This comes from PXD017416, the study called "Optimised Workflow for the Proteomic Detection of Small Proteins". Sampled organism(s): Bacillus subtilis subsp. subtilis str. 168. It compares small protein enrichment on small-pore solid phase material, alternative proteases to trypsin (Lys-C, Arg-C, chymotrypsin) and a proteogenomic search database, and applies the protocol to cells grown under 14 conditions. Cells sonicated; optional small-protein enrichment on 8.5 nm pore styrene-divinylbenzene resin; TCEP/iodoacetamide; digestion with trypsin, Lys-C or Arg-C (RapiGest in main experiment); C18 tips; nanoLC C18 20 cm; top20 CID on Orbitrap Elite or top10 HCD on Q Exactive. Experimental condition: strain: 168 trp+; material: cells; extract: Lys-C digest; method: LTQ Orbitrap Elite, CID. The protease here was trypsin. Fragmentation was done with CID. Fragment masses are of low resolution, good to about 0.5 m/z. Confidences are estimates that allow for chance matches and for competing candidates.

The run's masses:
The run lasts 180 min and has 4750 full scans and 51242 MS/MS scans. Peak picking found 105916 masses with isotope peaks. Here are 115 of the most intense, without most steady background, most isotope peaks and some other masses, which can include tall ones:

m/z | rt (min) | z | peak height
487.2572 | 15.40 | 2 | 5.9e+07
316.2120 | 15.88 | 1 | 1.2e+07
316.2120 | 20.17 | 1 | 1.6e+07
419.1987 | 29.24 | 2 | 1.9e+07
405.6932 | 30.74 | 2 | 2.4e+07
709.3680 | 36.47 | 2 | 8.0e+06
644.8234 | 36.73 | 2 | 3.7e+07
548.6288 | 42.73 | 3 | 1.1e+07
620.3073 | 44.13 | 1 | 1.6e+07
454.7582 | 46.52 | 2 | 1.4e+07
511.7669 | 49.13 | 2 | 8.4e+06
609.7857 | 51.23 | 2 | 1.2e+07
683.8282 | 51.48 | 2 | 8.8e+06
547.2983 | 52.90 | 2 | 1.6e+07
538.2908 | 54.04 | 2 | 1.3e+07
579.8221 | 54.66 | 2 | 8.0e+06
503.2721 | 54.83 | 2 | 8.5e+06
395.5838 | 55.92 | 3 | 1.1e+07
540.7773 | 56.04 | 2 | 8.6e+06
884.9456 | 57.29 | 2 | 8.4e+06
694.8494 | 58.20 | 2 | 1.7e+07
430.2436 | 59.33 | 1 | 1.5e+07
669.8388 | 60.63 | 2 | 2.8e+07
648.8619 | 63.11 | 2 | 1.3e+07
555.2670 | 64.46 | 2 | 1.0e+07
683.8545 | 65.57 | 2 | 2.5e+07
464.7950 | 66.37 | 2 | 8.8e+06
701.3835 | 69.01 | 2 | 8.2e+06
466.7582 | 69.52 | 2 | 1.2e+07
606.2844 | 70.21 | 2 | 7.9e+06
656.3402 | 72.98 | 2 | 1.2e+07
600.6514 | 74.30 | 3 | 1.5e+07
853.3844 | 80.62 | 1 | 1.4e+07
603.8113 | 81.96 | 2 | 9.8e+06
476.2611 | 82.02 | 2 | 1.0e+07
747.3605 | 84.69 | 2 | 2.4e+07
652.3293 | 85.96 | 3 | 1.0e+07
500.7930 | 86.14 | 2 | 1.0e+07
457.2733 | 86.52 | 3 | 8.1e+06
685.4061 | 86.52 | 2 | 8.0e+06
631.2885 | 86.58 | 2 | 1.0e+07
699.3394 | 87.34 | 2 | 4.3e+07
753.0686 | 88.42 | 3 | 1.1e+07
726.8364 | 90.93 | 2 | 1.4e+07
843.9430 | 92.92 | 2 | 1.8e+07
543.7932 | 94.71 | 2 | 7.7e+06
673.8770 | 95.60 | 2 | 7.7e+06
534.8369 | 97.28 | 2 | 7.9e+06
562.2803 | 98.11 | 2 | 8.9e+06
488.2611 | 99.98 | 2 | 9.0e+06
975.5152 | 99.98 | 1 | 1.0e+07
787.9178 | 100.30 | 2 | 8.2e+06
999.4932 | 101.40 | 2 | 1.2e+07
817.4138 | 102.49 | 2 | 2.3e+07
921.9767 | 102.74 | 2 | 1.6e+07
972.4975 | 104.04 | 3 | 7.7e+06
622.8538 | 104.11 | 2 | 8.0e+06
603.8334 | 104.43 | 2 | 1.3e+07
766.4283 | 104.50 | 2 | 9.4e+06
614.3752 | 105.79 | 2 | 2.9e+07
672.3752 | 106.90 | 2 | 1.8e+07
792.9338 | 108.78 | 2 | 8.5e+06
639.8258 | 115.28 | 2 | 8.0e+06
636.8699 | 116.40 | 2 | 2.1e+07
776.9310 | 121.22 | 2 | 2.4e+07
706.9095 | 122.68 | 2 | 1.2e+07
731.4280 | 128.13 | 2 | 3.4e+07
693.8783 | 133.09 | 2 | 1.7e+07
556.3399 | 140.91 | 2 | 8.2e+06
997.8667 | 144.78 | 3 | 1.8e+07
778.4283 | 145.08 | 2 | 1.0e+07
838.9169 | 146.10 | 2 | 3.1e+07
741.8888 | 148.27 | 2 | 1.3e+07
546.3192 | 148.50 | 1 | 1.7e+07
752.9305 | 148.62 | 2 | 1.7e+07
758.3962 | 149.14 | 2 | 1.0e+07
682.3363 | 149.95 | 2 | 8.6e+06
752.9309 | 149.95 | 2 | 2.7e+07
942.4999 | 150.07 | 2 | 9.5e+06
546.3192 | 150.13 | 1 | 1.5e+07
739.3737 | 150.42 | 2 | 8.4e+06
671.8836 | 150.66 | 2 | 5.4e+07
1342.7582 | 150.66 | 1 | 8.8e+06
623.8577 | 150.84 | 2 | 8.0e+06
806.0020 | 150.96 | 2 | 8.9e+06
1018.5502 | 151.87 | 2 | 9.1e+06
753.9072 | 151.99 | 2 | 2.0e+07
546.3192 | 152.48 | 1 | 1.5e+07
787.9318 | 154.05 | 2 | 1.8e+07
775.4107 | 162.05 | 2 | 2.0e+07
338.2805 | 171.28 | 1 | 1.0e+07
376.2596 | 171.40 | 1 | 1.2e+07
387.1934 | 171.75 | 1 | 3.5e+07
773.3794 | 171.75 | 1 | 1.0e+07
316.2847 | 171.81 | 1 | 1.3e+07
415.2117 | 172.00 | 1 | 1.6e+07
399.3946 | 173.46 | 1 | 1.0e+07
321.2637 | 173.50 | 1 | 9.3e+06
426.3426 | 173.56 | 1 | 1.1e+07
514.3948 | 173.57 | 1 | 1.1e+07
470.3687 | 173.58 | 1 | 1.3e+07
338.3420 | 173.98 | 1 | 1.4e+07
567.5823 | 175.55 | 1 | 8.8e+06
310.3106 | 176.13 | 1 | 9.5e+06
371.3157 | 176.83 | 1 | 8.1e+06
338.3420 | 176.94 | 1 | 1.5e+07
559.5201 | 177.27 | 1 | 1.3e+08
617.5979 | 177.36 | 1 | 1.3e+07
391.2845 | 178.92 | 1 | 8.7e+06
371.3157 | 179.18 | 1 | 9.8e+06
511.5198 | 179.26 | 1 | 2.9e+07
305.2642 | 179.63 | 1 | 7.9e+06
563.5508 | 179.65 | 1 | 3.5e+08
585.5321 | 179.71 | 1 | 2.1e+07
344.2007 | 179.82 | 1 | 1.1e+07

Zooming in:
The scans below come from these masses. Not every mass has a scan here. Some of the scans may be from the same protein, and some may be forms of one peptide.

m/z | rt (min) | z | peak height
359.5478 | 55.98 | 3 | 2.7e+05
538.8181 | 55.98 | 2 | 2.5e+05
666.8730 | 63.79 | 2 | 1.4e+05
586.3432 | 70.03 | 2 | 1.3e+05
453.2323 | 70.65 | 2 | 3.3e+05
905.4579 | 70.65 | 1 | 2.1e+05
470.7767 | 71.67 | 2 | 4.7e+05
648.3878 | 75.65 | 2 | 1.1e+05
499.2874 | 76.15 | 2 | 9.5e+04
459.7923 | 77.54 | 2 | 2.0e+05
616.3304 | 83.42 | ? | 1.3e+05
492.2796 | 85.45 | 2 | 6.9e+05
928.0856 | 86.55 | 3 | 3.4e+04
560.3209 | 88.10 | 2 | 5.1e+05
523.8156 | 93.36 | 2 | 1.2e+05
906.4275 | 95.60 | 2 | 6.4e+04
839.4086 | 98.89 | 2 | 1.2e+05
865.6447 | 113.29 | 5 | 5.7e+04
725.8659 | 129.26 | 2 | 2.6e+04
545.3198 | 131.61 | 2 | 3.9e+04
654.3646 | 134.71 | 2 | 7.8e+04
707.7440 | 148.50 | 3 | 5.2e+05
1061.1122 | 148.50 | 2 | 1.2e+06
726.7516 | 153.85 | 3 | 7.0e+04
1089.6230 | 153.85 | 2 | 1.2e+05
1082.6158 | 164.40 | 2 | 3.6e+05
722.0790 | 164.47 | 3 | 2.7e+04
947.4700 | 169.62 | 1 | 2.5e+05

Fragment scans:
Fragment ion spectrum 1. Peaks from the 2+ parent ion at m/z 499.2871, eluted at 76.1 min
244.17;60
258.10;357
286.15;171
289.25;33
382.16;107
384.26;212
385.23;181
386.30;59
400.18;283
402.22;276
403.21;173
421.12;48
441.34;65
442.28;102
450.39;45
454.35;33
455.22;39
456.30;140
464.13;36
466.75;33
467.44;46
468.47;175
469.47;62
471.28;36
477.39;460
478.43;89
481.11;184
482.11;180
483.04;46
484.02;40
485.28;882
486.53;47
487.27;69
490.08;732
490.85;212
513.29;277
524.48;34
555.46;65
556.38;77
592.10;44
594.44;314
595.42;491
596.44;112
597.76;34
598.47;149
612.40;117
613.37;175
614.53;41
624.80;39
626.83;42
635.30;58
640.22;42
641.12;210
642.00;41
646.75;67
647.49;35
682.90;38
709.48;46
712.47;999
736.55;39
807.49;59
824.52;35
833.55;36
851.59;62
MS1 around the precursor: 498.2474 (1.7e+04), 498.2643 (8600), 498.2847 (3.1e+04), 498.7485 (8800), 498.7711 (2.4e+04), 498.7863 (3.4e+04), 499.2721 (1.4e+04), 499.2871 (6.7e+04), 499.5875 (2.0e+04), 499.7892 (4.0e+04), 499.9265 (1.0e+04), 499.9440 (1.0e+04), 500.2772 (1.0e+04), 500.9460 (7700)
Candidate sequences:
  (cam)-DLNIPIQK, 0.60
  other, 0.40
Source protein: Purine nucleoside phosphorylase 1 (punA, P46354), if the peptide is right
What each peak is: 258.10 is a2 | 286.15 is b2 | 382.16 is b3-H2O | 400.18 is b3 | 485.28 is y4 | 490.08 is parent-H2O++ | 513.29 is b4 | 598.47 is y5 | 712.47 is y6 | 807.49 is y7-H2O | 833.55 is b7-H2O | 851.59 is b7

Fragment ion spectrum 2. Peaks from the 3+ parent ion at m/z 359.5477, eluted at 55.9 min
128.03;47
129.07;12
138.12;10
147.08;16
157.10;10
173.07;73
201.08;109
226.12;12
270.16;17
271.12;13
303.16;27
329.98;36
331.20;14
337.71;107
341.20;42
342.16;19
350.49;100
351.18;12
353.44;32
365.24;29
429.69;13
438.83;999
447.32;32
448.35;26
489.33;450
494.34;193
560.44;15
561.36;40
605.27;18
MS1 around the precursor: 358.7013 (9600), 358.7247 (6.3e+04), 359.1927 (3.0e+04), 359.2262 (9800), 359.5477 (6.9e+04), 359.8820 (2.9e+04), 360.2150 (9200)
Candidate sequences:
  VTFPVRVMK, 0.99
Source protein: Purine nucleoside phosphorylase 1 (punA, P46354)
What each peak is: 173.07 is a2 | 201.08 is b2 | 350.49 is b6++ | 365.24 is y6++ | 438.83 is y7++ | 489.33 is y8++

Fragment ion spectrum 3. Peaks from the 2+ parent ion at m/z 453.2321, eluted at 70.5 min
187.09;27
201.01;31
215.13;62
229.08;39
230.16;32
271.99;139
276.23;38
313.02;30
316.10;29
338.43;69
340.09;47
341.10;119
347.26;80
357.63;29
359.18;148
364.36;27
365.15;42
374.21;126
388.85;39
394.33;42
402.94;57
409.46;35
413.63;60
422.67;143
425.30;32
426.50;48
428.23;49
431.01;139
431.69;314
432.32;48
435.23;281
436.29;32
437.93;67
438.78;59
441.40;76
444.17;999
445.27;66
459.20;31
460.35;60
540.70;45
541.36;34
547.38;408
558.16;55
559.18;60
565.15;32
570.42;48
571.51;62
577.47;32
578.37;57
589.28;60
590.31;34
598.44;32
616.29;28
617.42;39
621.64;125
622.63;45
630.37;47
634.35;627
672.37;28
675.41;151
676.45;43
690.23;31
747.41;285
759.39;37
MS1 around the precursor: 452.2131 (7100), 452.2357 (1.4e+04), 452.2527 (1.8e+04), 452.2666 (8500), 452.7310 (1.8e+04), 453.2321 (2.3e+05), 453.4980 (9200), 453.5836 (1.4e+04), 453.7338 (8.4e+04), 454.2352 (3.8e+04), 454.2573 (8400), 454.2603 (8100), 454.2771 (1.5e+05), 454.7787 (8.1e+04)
Candidate sequences:
  (carb)-DLSSLAEK, 0.85
  other, 0.15
Source protein: Purine nucleoside phosphorylase 1 (punA, P46354)
What each peak is: 271.99 is b2 | 276.23 is y2 | 341.10 is b3-H2O | 347.26 is y3 | 359.18 is b3 | 374.21 is y7++ | 428.23 is b4-H2O | 444.17 is parent-H2O++ | 460.35 is y4 | 541.36 is b5-H2O | 547.38 is y5 | 559.18 is b5 | 630.37 is b6 | 634.35 is y6 | 747.41 is y7 | 759.39 is b7

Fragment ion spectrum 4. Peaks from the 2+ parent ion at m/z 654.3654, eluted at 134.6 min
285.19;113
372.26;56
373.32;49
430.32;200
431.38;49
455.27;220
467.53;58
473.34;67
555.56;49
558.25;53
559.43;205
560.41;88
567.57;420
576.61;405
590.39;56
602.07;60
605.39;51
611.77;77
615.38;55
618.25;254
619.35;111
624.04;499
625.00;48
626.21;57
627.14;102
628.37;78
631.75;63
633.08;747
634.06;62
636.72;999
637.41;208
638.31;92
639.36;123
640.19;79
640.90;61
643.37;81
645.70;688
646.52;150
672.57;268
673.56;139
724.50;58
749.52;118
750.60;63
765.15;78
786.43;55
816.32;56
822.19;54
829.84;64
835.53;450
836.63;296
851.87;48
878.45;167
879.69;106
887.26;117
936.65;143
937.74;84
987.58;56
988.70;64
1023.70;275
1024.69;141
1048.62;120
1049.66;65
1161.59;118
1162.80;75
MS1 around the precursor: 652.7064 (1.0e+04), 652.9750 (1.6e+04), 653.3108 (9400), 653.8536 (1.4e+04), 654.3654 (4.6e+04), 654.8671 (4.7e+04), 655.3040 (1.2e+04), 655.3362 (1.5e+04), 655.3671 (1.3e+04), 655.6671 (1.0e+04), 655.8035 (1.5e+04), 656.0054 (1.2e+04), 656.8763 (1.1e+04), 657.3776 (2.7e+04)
Candidate sequences:
  (carb)-LQSTYIEGLLK, 0.90
Source protein: DNA polymerase I (polA, O34996)
What each peak is: 285.19 is b2 | 372.26 is b3 | 430.32 is y4 | 431.38 is y4 13C | 455.27 is b4-H2O | 473.34 is b4 | 559.43 is y5 | 560.41 is y5 13C | 567.57 is y10-H2O++ | 576.61 is y10++ | 618.25 is b5-H2O | 645.70 is parent-H2O++ | 672.57 is y6 | 673.56 is y6 13C | 749.52 is b6 | 750.60 is b6 13C | 835.53 is y7 | 836.63 is y7 13C | 878.45 is b7 | 936.65 is y8 | 937.74 is y8 13C | 1023.70 is y9 | 1024.69 is y9 13C | 1048.62 is b9 | 1049.66 is b9 13C | 1161.59 is b10

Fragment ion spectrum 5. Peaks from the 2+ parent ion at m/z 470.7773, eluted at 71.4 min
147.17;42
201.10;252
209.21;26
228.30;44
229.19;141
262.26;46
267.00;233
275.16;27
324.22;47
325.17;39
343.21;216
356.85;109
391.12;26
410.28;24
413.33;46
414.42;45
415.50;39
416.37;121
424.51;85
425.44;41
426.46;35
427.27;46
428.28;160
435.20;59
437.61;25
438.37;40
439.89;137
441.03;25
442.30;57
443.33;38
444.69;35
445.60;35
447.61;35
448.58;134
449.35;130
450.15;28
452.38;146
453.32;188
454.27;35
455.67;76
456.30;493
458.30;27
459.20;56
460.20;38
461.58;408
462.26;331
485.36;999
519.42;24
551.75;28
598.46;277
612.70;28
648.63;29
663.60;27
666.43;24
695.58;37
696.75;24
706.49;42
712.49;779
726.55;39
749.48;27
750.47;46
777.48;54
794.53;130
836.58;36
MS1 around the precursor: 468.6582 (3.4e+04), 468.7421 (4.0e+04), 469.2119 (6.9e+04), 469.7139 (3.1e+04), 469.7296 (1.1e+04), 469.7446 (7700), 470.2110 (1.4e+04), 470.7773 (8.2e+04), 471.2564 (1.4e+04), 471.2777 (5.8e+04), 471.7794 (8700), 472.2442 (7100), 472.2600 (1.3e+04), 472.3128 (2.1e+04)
Candidate sequences:
  DLNIPIQK, 0.99
Source protein: Purine nucleoside phosphorylase 1 (punA, P46354)
What each peak is: 147.17 is y1 | 201.10 is a2 | 229.19 is b2 | 275.16 is y2 | 343.21 is b3 | 356.85 is y6++ | 413.33 is y7++ | 428.28 is a4 | 438.37 is b4-H2O | 456.30 is b4 | 461.58 is parent-H2O++ | 485.36 is y4 | 598.46 is y5 | 666.43 is b6 | 712.49 is y6 | 777.48 is b7-NH3 | 794.53 is b7

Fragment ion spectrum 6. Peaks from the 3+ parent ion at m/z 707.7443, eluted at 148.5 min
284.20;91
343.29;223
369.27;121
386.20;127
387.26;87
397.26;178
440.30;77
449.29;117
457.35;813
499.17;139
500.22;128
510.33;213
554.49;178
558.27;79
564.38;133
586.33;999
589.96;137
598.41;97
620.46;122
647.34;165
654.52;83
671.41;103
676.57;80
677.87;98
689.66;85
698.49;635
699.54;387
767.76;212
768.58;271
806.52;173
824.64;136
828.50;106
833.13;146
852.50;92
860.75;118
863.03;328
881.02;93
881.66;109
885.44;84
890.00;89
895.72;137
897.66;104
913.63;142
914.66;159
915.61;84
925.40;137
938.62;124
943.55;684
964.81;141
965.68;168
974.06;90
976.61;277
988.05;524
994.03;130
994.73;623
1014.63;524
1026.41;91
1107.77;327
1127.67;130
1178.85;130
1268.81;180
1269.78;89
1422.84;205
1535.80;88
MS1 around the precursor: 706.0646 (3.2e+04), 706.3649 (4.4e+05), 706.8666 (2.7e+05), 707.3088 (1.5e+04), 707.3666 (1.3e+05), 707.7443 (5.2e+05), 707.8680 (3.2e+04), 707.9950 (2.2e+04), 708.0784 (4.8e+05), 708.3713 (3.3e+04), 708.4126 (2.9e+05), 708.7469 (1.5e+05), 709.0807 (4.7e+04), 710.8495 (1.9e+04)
Candidate sequences:
  IGLILGSGLGILADEIENPVK, 0.99
Source protein: Purine nucleoside phosphorylase 1 (punA, P46354)
What each peak is: 284.20 is b3 | 343.29 is y3 | 397.26 is b4 | 440.30 is y4-NH3 | 457.35 is y4 | 510.33 is b5 | 554.49 is b12++ | 564.38 is y10++ | 586.33 is y5 | 589.96 is b13++ | 647.34 is b14++ | 654.52 is b7 | 768.58 is b16++ | 806.52 is y16++ or b9-H2O | 824.64 is b9 | 828.50 is y7 | 833.13 is b17++ | 863.03 is y17++ | 881.02 is b18-H2O++ | 881.66 is b10 | 890.00 is b18++ | 938.62 is b19++ | 943.55 is y8 | 988.05 is b20++ | 994.73 is b11 | 1014.63 is y9 | 1107.77 is b12 | 1127.67 is y10 | 1178.85 is b13 | 1422.84 is b15

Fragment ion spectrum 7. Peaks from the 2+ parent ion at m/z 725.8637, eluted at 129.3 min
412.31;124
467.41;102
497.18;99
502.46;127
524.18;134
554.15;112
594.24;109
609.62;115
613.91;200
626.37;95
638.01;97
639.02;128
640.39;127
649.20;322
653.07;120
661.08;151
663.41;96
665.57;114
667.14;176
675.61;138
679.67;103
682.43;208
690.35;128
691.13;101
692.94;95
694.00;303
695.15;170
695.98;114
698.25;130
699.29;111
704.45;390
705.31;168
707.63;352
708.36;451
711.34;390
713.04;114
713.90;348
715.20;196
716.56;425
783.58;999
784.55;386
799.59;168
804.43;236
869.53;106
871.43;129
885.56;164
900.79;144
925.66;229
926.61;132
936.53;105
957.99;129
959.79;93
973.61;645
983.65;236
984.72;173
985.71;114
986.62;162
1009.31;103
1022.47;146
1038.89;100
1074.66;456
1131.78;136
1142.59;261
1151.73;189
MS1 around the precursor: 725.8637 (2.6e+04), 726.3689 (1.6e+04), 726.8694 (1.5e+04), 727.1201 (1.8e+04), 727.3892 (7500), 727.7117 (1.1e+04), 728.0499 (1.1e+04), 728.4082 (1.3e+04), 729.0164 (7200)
Candidate sequences: unidentified

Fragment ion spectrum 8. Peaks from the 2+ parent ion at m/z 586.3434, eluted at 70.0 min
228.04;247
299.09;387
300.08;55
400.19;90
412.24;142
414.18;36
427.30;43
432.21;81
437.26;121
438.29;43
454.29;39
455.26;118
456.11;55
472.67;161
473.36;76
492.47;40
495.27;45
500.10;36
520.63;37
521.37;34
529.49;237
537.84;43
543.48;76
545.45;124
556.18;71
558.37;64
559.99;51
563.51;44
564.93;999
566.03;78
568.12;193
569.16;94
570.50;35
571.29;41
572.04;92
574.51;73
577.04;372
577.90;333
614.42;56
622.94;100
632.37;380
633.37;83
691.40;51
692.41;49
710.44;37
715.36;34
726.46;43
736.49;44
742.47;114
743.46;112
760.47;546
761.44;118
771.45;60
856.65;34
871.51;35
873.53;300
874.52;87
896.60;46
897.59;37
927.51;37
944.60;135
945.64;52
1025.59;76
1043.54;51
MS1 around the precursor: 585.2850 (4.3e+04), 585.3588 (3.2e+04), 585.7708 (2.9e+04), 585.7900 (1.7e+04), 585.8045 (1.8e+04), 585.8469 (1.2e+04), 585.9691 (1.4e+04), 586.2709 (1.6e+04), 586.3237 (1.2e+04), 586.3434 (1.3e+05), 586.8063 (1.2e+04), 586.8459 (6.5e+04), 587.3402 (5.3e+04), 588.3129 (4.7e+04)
Candidate sequences:
  (carb)-ALAIQSLREK, 0.85
  other, 0.15
Source protein: DNA polymerase I (polA, O34996)
What each peak is: 228.04 is b2 | 299.09 is b3 | 412.24 is b4 | 414.18 is y3-H2O | 432.21 is y3 | 437.26 is y7++ | 472.67 is y8++ | 529.49 is y9++ | 545.45 is y4 | 577.04 is parent-H2O++ | 614.42 is y5-H2O | 632.37 is y5 | 633.37 is y5 13C | 742.47 is y6-H2O | 760.47 is y6 | 761.44 is y6 13C | 873.53 is y7 | 874.52 is y7 13C | 896.60 is b8 | 927.51 is y8-NH3 | 944.60 is y8 | 945.64 is y8 13C | 1025.59 is b9

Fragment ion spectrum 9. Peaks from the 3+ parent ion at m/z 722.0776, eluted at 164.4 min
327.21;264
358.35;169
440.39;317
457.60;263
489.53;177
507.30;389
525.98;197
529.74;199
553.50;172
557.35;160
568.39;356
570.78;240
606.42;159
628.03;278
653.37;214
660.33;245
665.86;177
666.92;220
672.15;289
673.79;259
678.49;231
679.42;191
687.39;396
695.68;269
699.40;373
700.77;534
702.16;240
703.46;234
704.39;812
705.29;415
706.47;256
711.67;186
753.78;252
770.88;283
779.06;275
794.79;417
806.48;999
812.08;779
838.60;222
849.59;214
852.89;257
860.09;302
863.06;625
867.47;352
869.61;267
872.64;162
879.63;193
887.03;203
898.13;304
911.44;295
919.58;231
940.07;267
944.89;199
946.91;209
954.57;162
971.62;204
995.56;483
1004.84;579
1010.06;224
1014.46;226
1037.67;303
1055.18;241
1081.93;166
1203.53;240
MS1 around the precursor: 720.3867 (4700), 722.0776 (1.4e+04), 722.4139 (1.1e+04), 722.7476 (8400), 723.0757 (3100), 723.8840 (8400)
Candidate sequences:
  (carb)-IGLILGSGLGILADEIENPVK, 0.40
  other, 0.60
Source protein: Purine nucleoside phosphorylase 1 (punA, P46354), if the peptide is right
What each peak is: 327.21 is b3 | 440.39 is b4 | 553.50 is b5 | 699.40 is y6 | 806.48 is y16++ | 849.59 is b9-H2O | 863.06 is y17++ | 867.47 is b9 | 911.44 is b18++ | 919.58 is y18++ | 1004.84 is y20++ | 1014.46 is y9 | 1037.67 is b11

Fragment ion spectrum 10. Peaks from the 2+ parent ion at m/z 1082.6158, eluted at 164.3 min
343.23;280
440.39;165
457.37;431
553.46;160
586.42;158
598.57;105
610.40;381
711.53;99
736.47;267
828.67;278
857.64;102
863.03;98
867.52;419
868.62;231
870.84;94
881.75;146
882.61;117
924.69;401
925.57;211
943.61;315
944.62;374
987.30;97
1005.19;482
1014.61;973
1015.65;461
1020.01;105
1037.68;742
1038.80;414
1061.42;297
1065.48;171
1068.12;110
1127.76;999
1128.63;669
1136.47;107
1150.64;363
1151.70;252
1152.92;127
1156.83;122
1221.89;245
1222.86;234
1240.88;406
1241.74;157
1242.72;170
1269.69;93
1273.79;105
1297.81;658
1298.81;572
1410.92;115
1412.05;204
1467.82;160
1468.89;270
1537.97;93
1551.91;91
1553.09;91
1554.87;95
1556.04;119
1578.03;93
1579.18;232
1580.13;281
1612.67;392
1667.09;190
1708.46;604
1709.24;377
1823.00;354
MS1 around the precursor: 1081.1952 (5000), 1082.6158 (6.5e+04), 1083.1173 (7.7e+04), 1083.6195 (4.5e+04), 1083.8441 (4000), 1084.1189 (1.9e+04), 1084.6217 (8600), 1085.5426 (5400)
Relative to scan 6, the neutral mass is about 43.01 Da heavier. Shared peaks include scan 6's y3, y4, y5, y7, y8, y9, y10 and y17++. Moved by the same mass: scan 6's b4 to 440.39, b5 to 553.46, b9 to 867.52, b10 to 924.69, b11 to 1037.68.
Candidate sequences:
  (carb)-IGLILGSGLGILADEIENPVK, 0.85
  other, 0.15
Source protein: Purine nucleoside phosphorylase 1 (punA, P46354)
What each peak is: 343.23 is y3 | 440.39 is b4 | 457.37 is y4 | 553.46 is b5 | 586.42 is y5 | 610.40 is b6 | 736.47 is b8-H2O | 828.67 is y7 | 863.03 is y17++ | 867.52 is b9 | 868.62 is b9 13C | 924.69 is b10 | 925.57 is b10 13C | 943.61 is y8 | 1014.61 is y9 | 1015.65 is y9 13C | 1037.68 is b11 | 1038.80 is b11 13C | 1127.76 is y10 | 1128.63 is y10 13C | 1150.64 is b12 | 1151.70 is b12 13C | 1221.89 is b13 | 1222.86 is b13 13C | 1240.88 is y11 | 1241.74 is y11 13C | 1297.81 is y12 | 1298.81 is y12 13C | 1410.92 is y13 | 1467.82 is y14 | 1537.97 is y15-NH3 | 1554.87 is y15 | 1579.18 is b16 | 1580.13 is b16 13C

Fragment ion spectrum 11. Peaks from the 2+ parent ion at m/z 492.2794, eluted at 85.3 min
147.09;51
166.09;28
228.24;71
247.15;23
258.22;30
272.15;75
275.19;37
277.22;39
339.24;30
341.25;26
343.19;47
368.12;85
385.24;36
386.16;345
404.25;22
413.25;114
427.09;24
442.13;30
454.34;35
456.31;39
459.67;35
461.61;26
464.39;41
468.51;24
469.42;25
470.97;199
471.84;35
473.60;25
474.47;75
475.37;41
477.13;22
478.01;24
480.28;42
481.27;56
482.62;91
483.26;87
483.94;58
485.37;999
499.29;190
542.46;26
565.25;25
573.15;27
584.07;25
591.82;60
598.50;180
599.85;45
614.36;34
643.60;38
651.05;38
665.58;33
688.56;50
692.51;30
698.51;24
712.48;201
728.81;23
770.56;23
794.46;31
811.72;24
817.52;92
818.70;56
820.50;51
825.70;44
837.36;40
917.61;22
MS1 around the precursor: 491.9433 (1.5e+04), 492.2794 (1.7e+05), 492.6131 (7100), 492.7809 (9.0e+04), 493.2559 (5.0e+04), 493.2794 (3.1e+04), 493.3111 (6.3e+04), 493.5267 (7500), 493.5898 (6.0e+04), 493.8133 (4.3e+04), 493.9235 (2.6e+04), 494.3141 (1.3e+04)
Relative to scan 5, the neutral mass is about 43.00 Da heavier. Shared peaks include scan 5's y1, y2, y4, y5, y6 and y7++. Moved by the same mass: scan 5's b2 to 272.15, b3 to 386.16, b4 to 499.29.
Candidate sequences:
  (carb)-DLNIPIQK, 0.80
  other, 0.20
Source protein: Purine nucleoside phosphorylase 1 (punA, P46354), if the peptide is right
What each peak is: 147.09 is y1 | 258.22 is y2-NH3 | 272.15 is b2 | 275.19 is y2 | 368.12 is b3-H2O | 386.16 is b3 | 413.25 is y7++ | 481.27 is b4-H2O | 483.26 is parent-H2O++ | 485.37 is y4 | 499.29 is b4 | 598.50 is y5 | 712.48 is y6 | 820.50 is b7-NH3

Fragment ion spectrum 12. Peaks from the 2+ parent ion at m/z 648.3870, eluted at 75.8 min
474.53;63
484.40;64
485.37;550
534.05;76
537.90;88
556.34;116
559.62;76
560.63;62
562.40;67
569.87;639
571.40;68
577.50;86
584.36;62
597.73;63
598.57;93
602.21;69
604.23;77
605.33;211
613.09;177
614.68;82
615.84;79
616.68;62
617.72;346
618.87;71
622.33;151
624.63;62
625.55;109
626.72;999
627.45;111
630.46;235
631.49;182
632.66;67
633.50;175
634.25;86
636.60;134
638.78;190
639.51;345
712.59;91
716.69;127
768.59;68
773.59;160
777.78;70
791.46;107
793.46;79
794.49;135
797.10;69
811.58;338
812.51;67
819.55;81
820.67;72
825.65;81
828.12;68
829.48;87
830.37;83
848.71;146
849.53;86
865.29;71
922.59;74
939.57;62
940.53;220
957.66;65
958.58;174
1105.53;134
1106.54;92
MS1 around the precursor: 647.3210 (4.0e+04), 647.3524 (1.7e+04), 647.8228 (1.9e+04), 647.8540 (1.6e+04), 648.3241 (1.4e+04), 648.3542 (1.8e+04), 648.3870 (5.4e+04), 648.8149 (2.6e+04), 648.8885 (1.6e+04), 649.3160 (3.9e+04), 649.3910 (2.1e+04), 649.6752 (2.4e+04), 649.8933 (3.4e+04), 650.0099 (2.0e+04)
Candidate sequences:
  IAK(carb)DLNIPIQK, 0.50
  (carb)-IAKDLNIPIQK, 0.40
Source protein: Purine nucleoside phosphorylase 1 (punA, P46354)
What each peak is (best match): 485.37 is y4 | 556.34 is y9++ or a5 | 584.36 is b5 | 598.57 is y5 | 639.51 is parent-H2O++ | 712.59 is y6 | 793.46 is b7-H2O | 794.49 is b7-NH3 | 811.58 is b7 | 812.51 is b7 13C | 825.65 is y7 | 922.59 is y8-H2O | 940.53 is y8

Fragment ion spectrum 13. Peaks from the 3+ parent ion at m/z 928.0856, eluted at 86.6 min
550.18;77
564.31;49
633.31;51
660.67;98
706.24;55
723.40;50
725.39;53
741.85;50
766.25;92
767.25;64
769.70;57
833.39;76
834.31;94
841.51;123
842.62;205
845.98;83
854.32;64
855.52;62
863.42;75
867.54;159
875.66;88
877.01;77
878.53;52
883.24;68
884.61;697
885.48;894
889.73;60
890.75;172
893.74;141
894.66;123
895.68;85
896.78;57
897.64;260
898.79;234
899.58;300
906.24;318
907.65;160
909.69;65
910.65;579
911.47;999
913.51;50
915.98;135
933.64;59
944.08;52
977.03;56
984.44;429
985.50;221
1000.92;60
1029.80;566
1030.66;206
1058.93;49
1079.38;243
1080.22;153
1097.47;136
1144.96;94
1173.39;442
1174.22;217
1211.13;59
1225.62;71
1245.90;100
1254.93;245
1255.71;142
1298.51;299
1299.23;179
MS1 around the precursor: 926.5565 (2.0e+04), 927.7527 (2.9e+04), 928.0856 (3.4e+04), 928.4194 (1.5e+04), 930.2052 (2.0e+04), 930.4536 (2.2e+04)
Candidate sequences:
  NASYGMVGDVN(deam)RYQQISMTDGMASGK at M+1, 0.75
  NASYGMVGDVNRYQ(deam)QISMTDGMASGK at M+1, 0.10
  other, 0.15
Source protein: Uncharacterized protein YdjI (ydjI, O34789)
What each peak is (best match): 550.18 is y6 | 633.31 is b12++ | 723.40 is b7 | 766.25 is y8 | 899.58 is b16++ | 944.08 is y17++ | 984.44 is y10 | 985.50 is y10 13C | 1029.80 is y19++ | 1058.93 is b19++ | 1079.38 is y20++ or y11-H2O | 1097.47 is y11 | 1144.96 is b21++ or y21++ | 1173.39 is y22++ | 1225.62 is y12 | 1254.93 is y23++ | 1298.51 is y24++

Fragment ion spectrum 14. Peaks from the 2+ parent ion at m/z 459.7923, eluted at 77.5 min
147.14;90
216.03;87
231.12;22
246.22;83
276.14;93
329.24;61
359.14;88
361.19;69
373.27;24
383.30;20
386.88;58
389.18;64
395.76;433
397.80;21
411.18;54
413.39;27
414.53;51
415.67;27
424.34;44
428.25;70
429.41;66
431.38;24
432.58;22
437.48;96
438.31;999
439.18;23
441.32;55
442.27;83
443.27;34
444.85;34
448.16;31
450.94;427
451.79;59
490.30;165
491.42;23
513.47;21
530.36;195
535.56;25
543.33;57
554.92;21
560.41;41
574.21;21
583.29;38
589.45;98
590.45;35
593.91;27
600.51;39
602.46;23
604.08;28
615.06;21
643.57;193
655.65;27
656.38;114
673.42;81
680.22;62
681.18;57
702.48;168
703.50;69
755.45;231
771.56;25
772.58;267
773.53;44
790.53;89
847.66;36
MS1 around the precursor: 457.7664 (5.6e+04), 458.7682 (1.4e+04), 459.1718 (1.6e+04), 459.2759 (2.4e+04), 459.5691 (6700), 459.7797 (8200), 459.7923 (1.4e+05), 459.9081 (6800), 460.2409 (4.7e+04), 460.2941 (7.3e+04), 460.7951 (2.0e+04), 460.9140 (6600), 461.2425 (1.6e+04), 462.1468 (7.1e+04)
Candidate sequences:
  AGFLK(carb)LVK, 0.90
Source protein: Purine nucleoside phosphorylase 1 (punA, P46354)
What each peak is: 147.14 is y1 | 246.22 is y2 | 276.14 is b3 | 359.14 is y3 | 361.19 is a4 | 389.18 is b4 | 395.76 is y6++ | 450.94 is parent-H2O++ | 530.36 is y4 | 543.33 is b5-NH3 | 560.41 is b5 | 643.57 is y5 | 656.38 is b6-NH3 | 673.42 is b6 | 755.45 is b7-NH3 | 772.58 is b7 | 790.53 is y6

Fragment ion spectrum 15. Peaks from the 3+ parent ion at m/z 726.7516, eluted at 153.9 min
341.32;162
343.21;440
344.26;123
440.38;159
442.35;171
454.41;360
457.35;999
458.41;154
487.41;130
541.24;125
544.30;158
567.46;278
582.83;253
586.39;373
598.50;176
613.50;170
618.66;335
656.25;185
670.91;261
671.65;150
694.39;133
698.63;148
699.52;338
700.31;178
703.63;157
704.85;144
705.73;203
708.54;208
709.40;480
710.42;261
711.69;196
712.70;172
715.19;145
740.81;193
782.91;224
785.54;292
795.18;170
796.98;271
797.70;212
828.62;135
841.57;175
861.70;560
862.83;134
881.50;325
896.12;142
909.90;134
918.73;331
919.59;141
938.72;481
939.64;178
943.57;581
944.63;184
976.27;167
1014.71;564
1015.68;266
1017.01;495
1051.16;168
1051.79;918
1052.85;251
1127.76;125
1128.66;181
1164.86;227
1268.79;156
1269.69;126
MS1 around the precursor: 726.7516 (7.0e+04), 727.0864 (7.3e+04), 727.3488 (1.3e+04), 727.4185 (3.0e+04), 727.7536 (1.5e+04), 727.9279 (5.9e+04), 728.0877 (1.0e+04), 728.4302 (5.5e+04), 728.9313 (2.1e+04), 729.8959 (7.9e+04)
Against scan 6, this peptide measures about 57.02 Da heavier. The peaks in common include that scan's y3, y4, y5, y7, y8, y9 and y10. Moved by the same mass: that scan's b3 to 341.32, b4 to 454.41, b5 to 567.46, b9 to 881.50, b10 to 938.72.
Candidate sequences:
  (cam)-IGLILGSGLGILADEIENPVK, 0.70
  other, 0.30
Source protein: Purine nucleoside phosphorylase 1 (punA, P46354), if the peptide is right
What each peak is: 341.32 is b3 | 343.21 is y3 | 440.38 is y4-NH3 | 454.41 is b4 | 457.35 is y4 | 458.41 is y4 13C | 567.46 is b5 | 586.39 is y5 | 618.66 is b13++ | 699.52 is y6 | 740.81 is b15++ | 796.98 is b16++ | 828.62 is y7 | 861.70 is b17++ | 881.50 is b9 | 918.73 is b18++ | 938.72 is b10 | 939.64 is b10 13C | 943.57 is y8 | 944.63 is y8 13C | 976.27 is y19++ | 1014.71 is y9 | 1015.68 is y9 13C | 1017.01 is b20++ | 1051.79 is b11 | 1052.85 is b11 13C | 1127.76 is y10 | 1164.86 is b12

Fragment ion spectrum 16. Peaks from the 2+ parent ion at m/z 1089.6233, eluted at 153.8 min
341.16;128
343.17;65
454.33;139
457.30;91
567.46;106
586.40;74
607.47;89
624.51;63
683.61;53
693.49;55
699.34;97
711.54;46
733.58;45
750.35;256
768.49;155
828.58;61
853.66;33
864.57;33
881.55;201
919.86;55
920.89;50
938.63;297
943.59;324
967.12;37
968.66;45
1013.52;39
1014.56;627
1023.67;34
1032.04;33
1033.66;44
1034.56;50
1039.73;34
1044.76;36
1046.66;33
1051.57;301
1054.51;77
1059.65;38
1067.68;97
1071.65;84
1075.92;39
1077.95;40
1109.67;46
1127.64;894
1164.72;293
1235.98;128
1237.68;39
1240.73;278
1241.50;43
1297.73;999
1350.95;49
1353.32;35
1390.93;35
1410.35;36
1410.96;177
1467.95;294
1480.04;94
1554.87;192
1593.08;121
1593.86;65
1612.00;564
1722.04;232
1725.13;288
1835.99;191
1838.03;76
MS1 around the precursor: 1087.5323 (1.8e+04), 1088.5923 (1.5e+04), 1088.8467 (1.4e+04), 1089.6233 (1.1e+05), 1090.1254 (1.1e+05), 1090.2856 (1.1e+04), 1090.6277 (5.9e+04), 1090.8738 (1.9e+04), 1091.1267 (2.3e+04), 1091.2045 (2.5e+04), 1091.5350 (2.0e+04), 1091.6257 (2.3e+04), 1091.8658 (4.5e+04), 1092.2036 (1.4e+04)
Against scan 6, the neutral mass is about 57.02 Da heavier. The peaks in common include that scan's y3, y4, y5, y7, y8, y9 and y10. Moved by the same mass: scan 6's b3 to 341.16, b4 to 454.33, b5 to 567.46, b7 to 711.54, b9 to 881.55.
Candidate sequences:
  (cam)-IGLILGSGLGILADEIENPVK, 0.70
  other, 0.30
Source protein: Purine nucleoside phosphorylase 1 (punA, P46354), if the peptide is right
What each peak is: 341.16 is b3 | 343.17 is y3 | 454.33 is b4 | 457.30 is y4 | 567.46 is b5 | 586.40 is y5 | 607.47 is b6-NH3 | 624.51 is b6 | 683.61 is a7 | 693.49 is b7-H2O | 699.34 is y6 | 711.54 is b7 | 750.35 is b8-H2O | 768.49 is b8 | 828.58 is y7 | 853.66 is a9 | 864.57 is b9-NH3 | 881.55 is b9 | 919.86 is y18++ | 938.63 is b10 | 943.59 is y8 | 1014.56 is y9 | 1023.67 is a11 | 1033.66 is b11-H2O | 1051.57 is b11 | 1109.67 is y10-H2O | 1127.64 is y10 | 1164.72 is b12 | 1235.98 is b13 | 1240.73 is y11 | 1297.73 is y12 | 1350.95 is b14 | 1410.96 is y13 | 1467.95 is y14 | 1480.04 is b15 | 1554.87 is y15 | 1593.08 is b16 | 1612.00 is y16 | 1722.04 is b17 | 1725.13 is y17 | 1835.99 is b18 | 1838.03 is y18

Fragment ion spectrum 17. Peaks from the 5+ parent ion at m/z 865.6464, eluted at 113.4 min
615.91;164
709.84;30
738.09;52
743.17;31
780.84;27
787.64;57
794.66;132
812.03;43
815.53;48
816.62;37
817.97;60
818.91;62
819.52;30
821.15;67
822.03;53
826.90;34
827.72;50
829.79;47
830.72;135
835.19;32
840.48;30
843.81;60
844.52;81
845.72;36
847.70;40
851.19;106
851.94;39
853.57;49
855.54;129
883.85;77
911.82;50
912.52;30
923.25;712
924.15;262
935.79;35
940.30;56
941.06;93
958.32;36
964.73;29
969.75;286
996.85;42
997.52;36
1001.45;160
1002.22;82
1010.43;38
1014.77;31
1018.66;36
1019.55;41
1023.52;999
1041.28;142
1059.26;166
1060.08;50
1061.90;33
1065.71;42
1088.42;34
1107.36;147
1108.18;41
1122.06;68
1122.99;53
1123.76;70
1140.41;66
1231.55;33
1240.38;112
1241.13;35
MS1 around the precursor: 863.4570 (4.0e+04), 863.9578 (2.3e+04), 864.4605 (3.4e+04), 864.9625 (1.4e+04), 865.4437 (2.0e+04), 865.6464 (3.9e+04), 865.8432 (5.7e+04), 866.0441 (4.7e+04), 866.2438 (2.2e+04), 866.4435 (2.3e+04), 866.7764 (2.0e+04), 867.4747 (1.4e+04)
Candidate sequences: unknown

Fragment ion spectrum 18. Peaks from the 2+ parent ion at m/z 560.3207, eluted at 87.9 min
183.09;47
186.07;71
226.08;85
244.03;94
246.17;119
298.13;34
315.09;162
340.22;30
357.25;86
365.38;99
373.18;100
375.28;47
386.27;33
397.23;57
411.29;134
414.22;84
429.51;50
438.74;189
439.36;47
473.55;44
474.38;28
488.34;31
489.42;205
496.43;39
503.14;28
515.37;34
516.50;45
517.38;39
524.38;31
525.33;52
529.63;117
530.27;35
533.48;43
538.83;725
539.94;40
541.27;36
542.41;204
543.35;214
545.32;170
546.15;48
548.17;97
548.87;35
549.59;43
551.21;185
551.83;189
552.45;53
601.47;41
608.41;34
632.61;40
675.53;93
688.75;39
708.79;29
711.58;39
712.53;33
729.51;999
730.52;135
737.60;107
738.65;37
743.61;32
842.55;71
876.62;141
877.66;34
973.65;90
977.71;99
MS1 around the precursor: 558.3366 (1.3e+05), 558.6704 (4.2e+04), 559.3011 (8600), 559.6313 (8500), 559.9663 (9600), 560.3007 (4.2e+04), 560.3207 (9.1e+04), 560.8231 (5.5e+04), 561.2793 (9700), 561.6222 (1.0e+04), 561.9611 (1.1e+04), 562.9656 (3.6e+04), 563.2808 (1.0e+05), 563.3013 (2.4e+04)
Candidate sequences:
  (carb)-VTFPVRVMK, 0.85
  other, 0.15
Source protein: Purine nucleoside phosphorylase 1 (punA, P46354)
What each peak is: 226.08 is b2-H2O | 365.38 is y6++ | 373.18 is b3-H2O | 488.34 is b4 | 489.42 is y8++ | 515.37 is y4-H2O | 533.48 is y4 | 551.21 is parent-H2O++ | 632.61 is y5 | 729.51 is y6 | 730.52 is y6 13C | 743.61 is b6 | 842.55 is b7 | 876.62 is y7 | 877.66 is y7 13C | 973.65 is b8 | 977.71 is y8

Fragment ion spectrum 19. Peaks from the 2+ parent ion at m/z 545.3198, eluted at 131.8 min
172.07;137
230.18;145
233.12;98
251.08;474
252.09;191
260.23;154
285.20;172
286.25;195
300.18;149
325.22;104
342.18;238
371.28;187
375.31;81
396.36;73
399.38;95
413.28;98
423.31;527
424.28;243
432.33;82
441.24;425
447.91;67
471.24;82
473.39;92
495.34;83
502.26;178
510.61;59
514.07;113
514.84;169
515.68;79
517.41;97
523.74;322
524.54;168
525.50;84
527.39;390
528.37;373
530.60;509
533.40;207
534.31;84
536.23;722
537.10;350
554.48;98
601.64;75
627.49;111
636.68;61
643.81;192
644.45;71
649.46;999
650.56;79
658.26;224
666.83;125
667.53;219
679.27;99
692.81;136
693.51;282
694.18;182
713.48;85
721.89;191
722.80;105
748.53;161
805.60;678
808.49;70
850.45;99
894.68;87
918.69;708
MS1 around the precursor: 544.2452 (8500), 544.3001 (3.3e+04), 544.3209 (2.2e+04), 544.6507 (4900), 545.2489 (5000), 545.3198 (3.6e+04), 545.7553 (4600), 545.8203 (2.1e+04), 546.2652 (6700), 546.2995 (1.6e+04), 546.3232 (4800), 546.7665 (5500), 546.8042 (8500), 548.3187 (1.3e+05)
Candidate sequences:
  (carb)-QLGVILFEK, 0.90
Source protein: DNA polymerase I (polA, O34996)
What each peak is: 172.07 is b1 | 285.20 is b2 | 325.22 is b3-NH3 or y5++ | 342.18 is b3 | 423.31 is y3 | 441.24 is b4 | 554.48 is b5 | 649.46 is y5 | 667.53 is b6 | 748.53 is y6 | 805.60 is y7 | 918.69 is y8

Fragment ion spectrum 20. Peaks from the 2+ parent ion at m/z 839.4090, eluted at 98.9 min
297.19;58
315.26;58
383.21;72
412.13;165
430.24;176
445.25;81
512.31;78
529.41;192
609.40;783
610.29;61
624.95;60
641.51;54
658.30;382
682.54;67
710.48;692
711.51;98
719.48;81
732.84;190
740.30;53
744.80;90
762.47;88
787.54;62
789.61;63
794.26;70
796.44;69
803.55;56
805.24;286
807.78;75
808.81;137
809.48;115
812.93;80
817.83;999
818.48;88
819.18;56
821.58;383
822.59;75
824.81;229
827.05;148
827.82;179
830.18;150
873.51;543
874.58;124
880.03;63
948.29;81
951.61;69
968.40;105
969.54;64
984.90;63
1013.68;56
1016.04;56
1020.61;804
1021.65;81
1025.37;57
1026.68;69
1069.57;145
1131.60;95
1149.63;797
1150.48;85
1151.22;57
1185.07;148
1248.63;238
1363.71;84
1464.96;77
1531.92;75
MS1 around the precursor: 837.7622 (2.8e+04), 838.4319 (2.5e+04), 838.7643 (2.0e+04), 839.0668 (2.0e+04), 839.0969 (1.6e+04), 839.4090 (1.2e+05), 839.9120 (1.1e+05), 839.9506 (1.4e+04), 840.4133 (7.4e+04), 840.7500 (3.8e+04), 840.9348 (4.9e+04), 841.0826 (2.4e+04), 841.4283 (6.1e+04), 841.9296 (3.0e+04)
Candidate sequences:
  (carb)-GITDVEFYTPEHVK, 0.90
Source protein: DNA polymerase I (polA, O34996)
What each peak is: 297.19 is b3-H2O | 315.26 is b3 | 383.21 is y3 | 412.13 is b4-H2O | 430.24 is b4 | 512.31 is y4 | 529.41 is b5 | 609.40 is y5 | 610.29 is y5 13C | 624.95 is y10++ | 658.30 is b6 | 682.54 is y11++ | 710.48 is y6 | 711.51 is y6 13C | 732.84 is y12++ | 787.54 is b7-H2O | 789.61 is y13++ | 873.51 is y7 | 874.58 is y7 13C | 968.40 is b8 | 969.54 is b8 13C | 1020.61 is y8 | 1021.65 is y8 13C | 1069.57 is b9 | 1131.60 is y9-H2O | 1149.63 is y9 | 1150.48 is y9 13C | 1248.63 is y10 | 1363.71 is y11 | 1531.92 is b13

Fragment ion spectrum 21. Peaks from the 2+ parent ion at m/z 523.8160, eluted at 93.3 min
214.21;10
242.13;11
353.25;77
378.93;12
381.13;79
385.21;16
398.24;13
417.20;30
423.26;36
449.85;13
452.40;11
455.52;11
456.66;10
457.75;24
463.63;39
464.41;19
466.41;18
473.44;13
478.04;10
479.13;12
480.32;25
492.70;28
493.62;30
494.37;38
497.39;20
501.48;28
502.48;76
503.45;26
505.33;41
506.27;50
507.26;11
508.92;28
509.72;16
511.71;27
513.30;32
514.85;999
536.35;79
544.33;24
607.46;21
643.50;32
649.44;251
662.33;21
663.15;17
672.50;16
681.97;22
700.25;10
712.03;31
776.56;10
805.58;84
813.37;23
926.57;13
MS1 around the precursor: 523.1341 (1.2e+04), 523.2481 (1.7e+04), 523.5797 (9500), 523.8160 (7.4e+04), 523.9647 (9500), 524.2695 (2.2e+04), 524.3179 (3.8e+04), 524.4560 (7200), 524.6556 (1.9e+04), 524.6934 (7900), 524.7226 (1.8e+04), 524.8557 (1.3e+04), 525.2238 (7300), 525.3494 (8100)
Relative to scan 19, the neutral mass is about 43.01 Da lighter. Recurring here: scan 19's y3, y5 and y7.
Candidate sequences:
  QLGVILFEK, 0.95
Source protein: DNA polymerase I (polA, O34996)
What each peak is: 423.26 is y3 | 494.37 is b5-NH3 | 514.85 is parent-H2O++ | 536.35 is y4 | 607.46 is b6-NH3 | 649.44 is y5 | 805.58 is y7

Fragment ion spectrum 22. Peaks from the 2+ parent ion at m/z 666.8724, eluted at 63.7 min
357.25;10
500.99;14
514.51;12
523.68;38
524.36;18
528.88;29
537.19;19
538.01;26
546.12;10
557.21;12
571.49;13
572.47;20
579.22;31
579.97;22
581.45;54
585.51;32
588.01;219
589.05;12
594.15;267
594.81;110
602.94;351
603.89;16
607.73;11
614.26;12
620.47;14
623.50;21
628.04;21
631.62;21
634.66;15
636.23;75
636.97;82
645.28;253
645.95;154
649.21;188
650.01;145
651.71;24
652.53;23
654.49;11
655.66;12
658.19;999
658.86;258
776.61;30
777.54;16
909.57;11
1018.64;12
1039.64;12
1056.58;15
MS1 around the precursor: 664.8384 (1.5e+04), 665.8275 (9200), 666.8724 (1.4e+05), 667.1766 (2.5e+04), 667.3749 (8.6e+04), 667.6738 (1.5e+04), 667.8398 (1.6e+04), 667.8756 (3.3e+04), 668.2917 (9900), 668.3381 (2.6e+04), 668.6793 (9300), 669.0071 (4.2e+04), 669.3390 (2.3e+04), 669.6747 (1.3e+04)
Candidate sequences:
  (carb)-DRIERAAAFIK, 0.80
  other, 0.20
Source protein: Purine nucleoside phosphorylase 1 (punA, P46354), if the peptide is right
What each peak is: 588.01 is y10++ | 594.15 is b10++ | 658.19 is parent-H2O++ | 776.61 is y7 | 777.54 is y7 13C

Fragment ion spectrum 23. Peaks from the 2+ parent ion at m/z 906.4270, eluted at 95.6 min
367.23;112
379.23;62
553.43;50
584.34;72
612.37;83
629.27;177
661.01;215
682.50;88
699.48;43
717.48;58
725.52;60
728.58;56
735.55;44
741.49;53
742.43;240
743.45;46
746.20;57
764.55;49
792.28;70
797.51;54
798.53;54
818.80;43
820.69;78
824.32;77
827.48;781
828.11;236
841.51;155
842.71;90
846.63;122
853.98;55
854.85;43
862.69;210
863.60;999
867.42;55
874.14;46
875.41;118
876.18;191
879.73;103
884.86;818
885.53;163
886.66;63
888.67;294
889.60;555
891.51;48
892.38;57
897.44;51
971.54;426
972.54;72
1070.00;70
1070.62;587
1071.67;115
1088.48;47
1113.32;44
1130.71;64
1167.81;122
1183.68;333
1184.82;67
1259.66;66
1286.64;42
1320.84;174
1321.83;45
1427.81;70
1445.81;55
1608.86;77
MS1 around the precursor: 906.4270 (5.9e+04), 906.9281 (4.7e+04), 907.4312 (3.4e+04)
Candidate sequences:
  (carb)-DYGLHIVSSDESVYGK, 0.80
  other, 0.20
Source protein: DNA polymerase I (polA, O34996), if the peptide is right
What each peak is: 367.23 is y3 | 379.23 is b3 | 553.43 is y5 | 612.37 is b5-NH3 | 629.27 is b5 | 661.01 is y12++ | 682.50 is y6 | 717.48 is y13++ | 742.43 is b6 | 743.45 is b6 13C | 746.20 is y14++ | 797.51 is y7 | 827.48 is y15++ | 841.51 is b7 | 867.42 is y8-NH3 | 897.44 is parent-H2O++ | 971.54 is y9 | 972.54 is y9 13C | 1070.62 is y10 | 1071.67 is y10 13C | 1130.71 is b10 | 1183.68 is y11 | 1184.82 is y11 13C | 1259.66 is b11 | 1320.84 is y12 | 1321.83 is y12 13C | 1427.81 is b13-H2O | 1445.81 is b13 | 1608.86 is b14

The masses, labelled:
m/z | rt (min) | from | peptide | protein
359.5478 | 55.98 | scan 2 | VTFPVRVMK | punA
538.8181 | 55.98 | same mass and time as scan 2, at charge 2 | VTFPVRVMK | punA
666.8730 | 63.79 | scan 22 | (carb)-DRIERAAAFIK (uncertain) | punA, if the peptide is right
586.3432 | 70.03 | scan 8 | (carb)-ALAIQSLREK | polA
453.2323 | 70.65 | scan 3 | (carb)-DLSSLAEK | punA
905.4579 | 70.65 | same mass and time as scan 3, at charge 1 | (carb)-DLSSLAEK | punA
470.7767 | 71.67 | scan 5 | DLNIPIQK | punA
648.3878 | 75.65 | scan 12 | IAK(carb)DLNIPIQK (site uncertain) | punA
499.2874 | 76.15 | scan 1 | (cam)-DLNIPIQK (uncertain) | punA, if the peptide is right
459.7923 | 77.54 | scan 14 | AGFLK(carb)LVK | punA
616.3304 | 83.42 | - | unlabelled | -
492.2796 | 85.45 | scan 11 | (carb)-DLNIPIQK (uncertain) | punA, if the peptide is right
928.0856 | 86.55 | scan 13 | NASYGMVGDVN(deam)RYQQISMTDGMASGK at M+1 (uncertain) | ydjI
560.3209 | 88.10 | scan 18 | (carb)-VTFPVRVMK | punA
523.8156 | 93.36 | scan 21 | QLGVILFEK | polA
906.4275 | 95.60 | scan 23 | (carb)-DYGLHIVSSDESVYGK (uncertain) | polA, if the peptide is right
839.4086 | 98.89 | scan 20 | (carb)-GITDVEFYTPEHVK | polA
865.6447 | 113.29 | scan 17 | unlabelled | -
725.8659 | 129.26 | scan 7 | unlabelled | -
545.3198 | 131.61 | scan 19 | (carb)-QLGVILFEK | polA
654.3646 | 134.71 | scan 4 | (carb)-LQSTYIEGLLK | polA
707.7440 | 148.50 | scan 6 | IGLILGSGLGILADEIENPVK | punA
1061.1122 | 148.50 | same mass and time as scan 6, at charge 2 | IGLILGSGLGILADEIENPVK | punA
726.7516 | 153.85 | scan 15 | (cam)-IGLILGSGLGILADEIENPVK (uncertain) | punA, if the peptide is right
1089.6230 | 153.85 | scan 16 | (cam)-IGLILGSGLGILADEIENPVK (uncertain) | punA, if the peptide is right
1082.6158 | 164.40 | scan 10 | (carb)-IGLILGSGLGILADEIENPVK | punA
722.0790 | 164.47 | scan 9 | (carb)-IGLILGSGLGILADEIENPVK (only a guess) | punA, if the peptide is right
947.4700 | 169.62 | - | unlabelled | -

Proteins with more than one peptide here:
- Scans 2, 3, 5, 6, 10, 12, 14 and 18: 6 peptides of Purine nucleoside phosphorylase 1 (punA, P46354). These scans cover residues 22-42, 91-99, 161-179 and 257-264 of its 271 residues. Scans 1, 9, 11, 15, 16 and 22 may belong here too.
- Scans 4, 8, 19, 20 and 21: 4 peptides of DNA polymerase I (polA, O34996). These scans cover residues 155-168, 455-464, 537-545 and 587-597 of its 880 residues. Scan 23 may belong here too.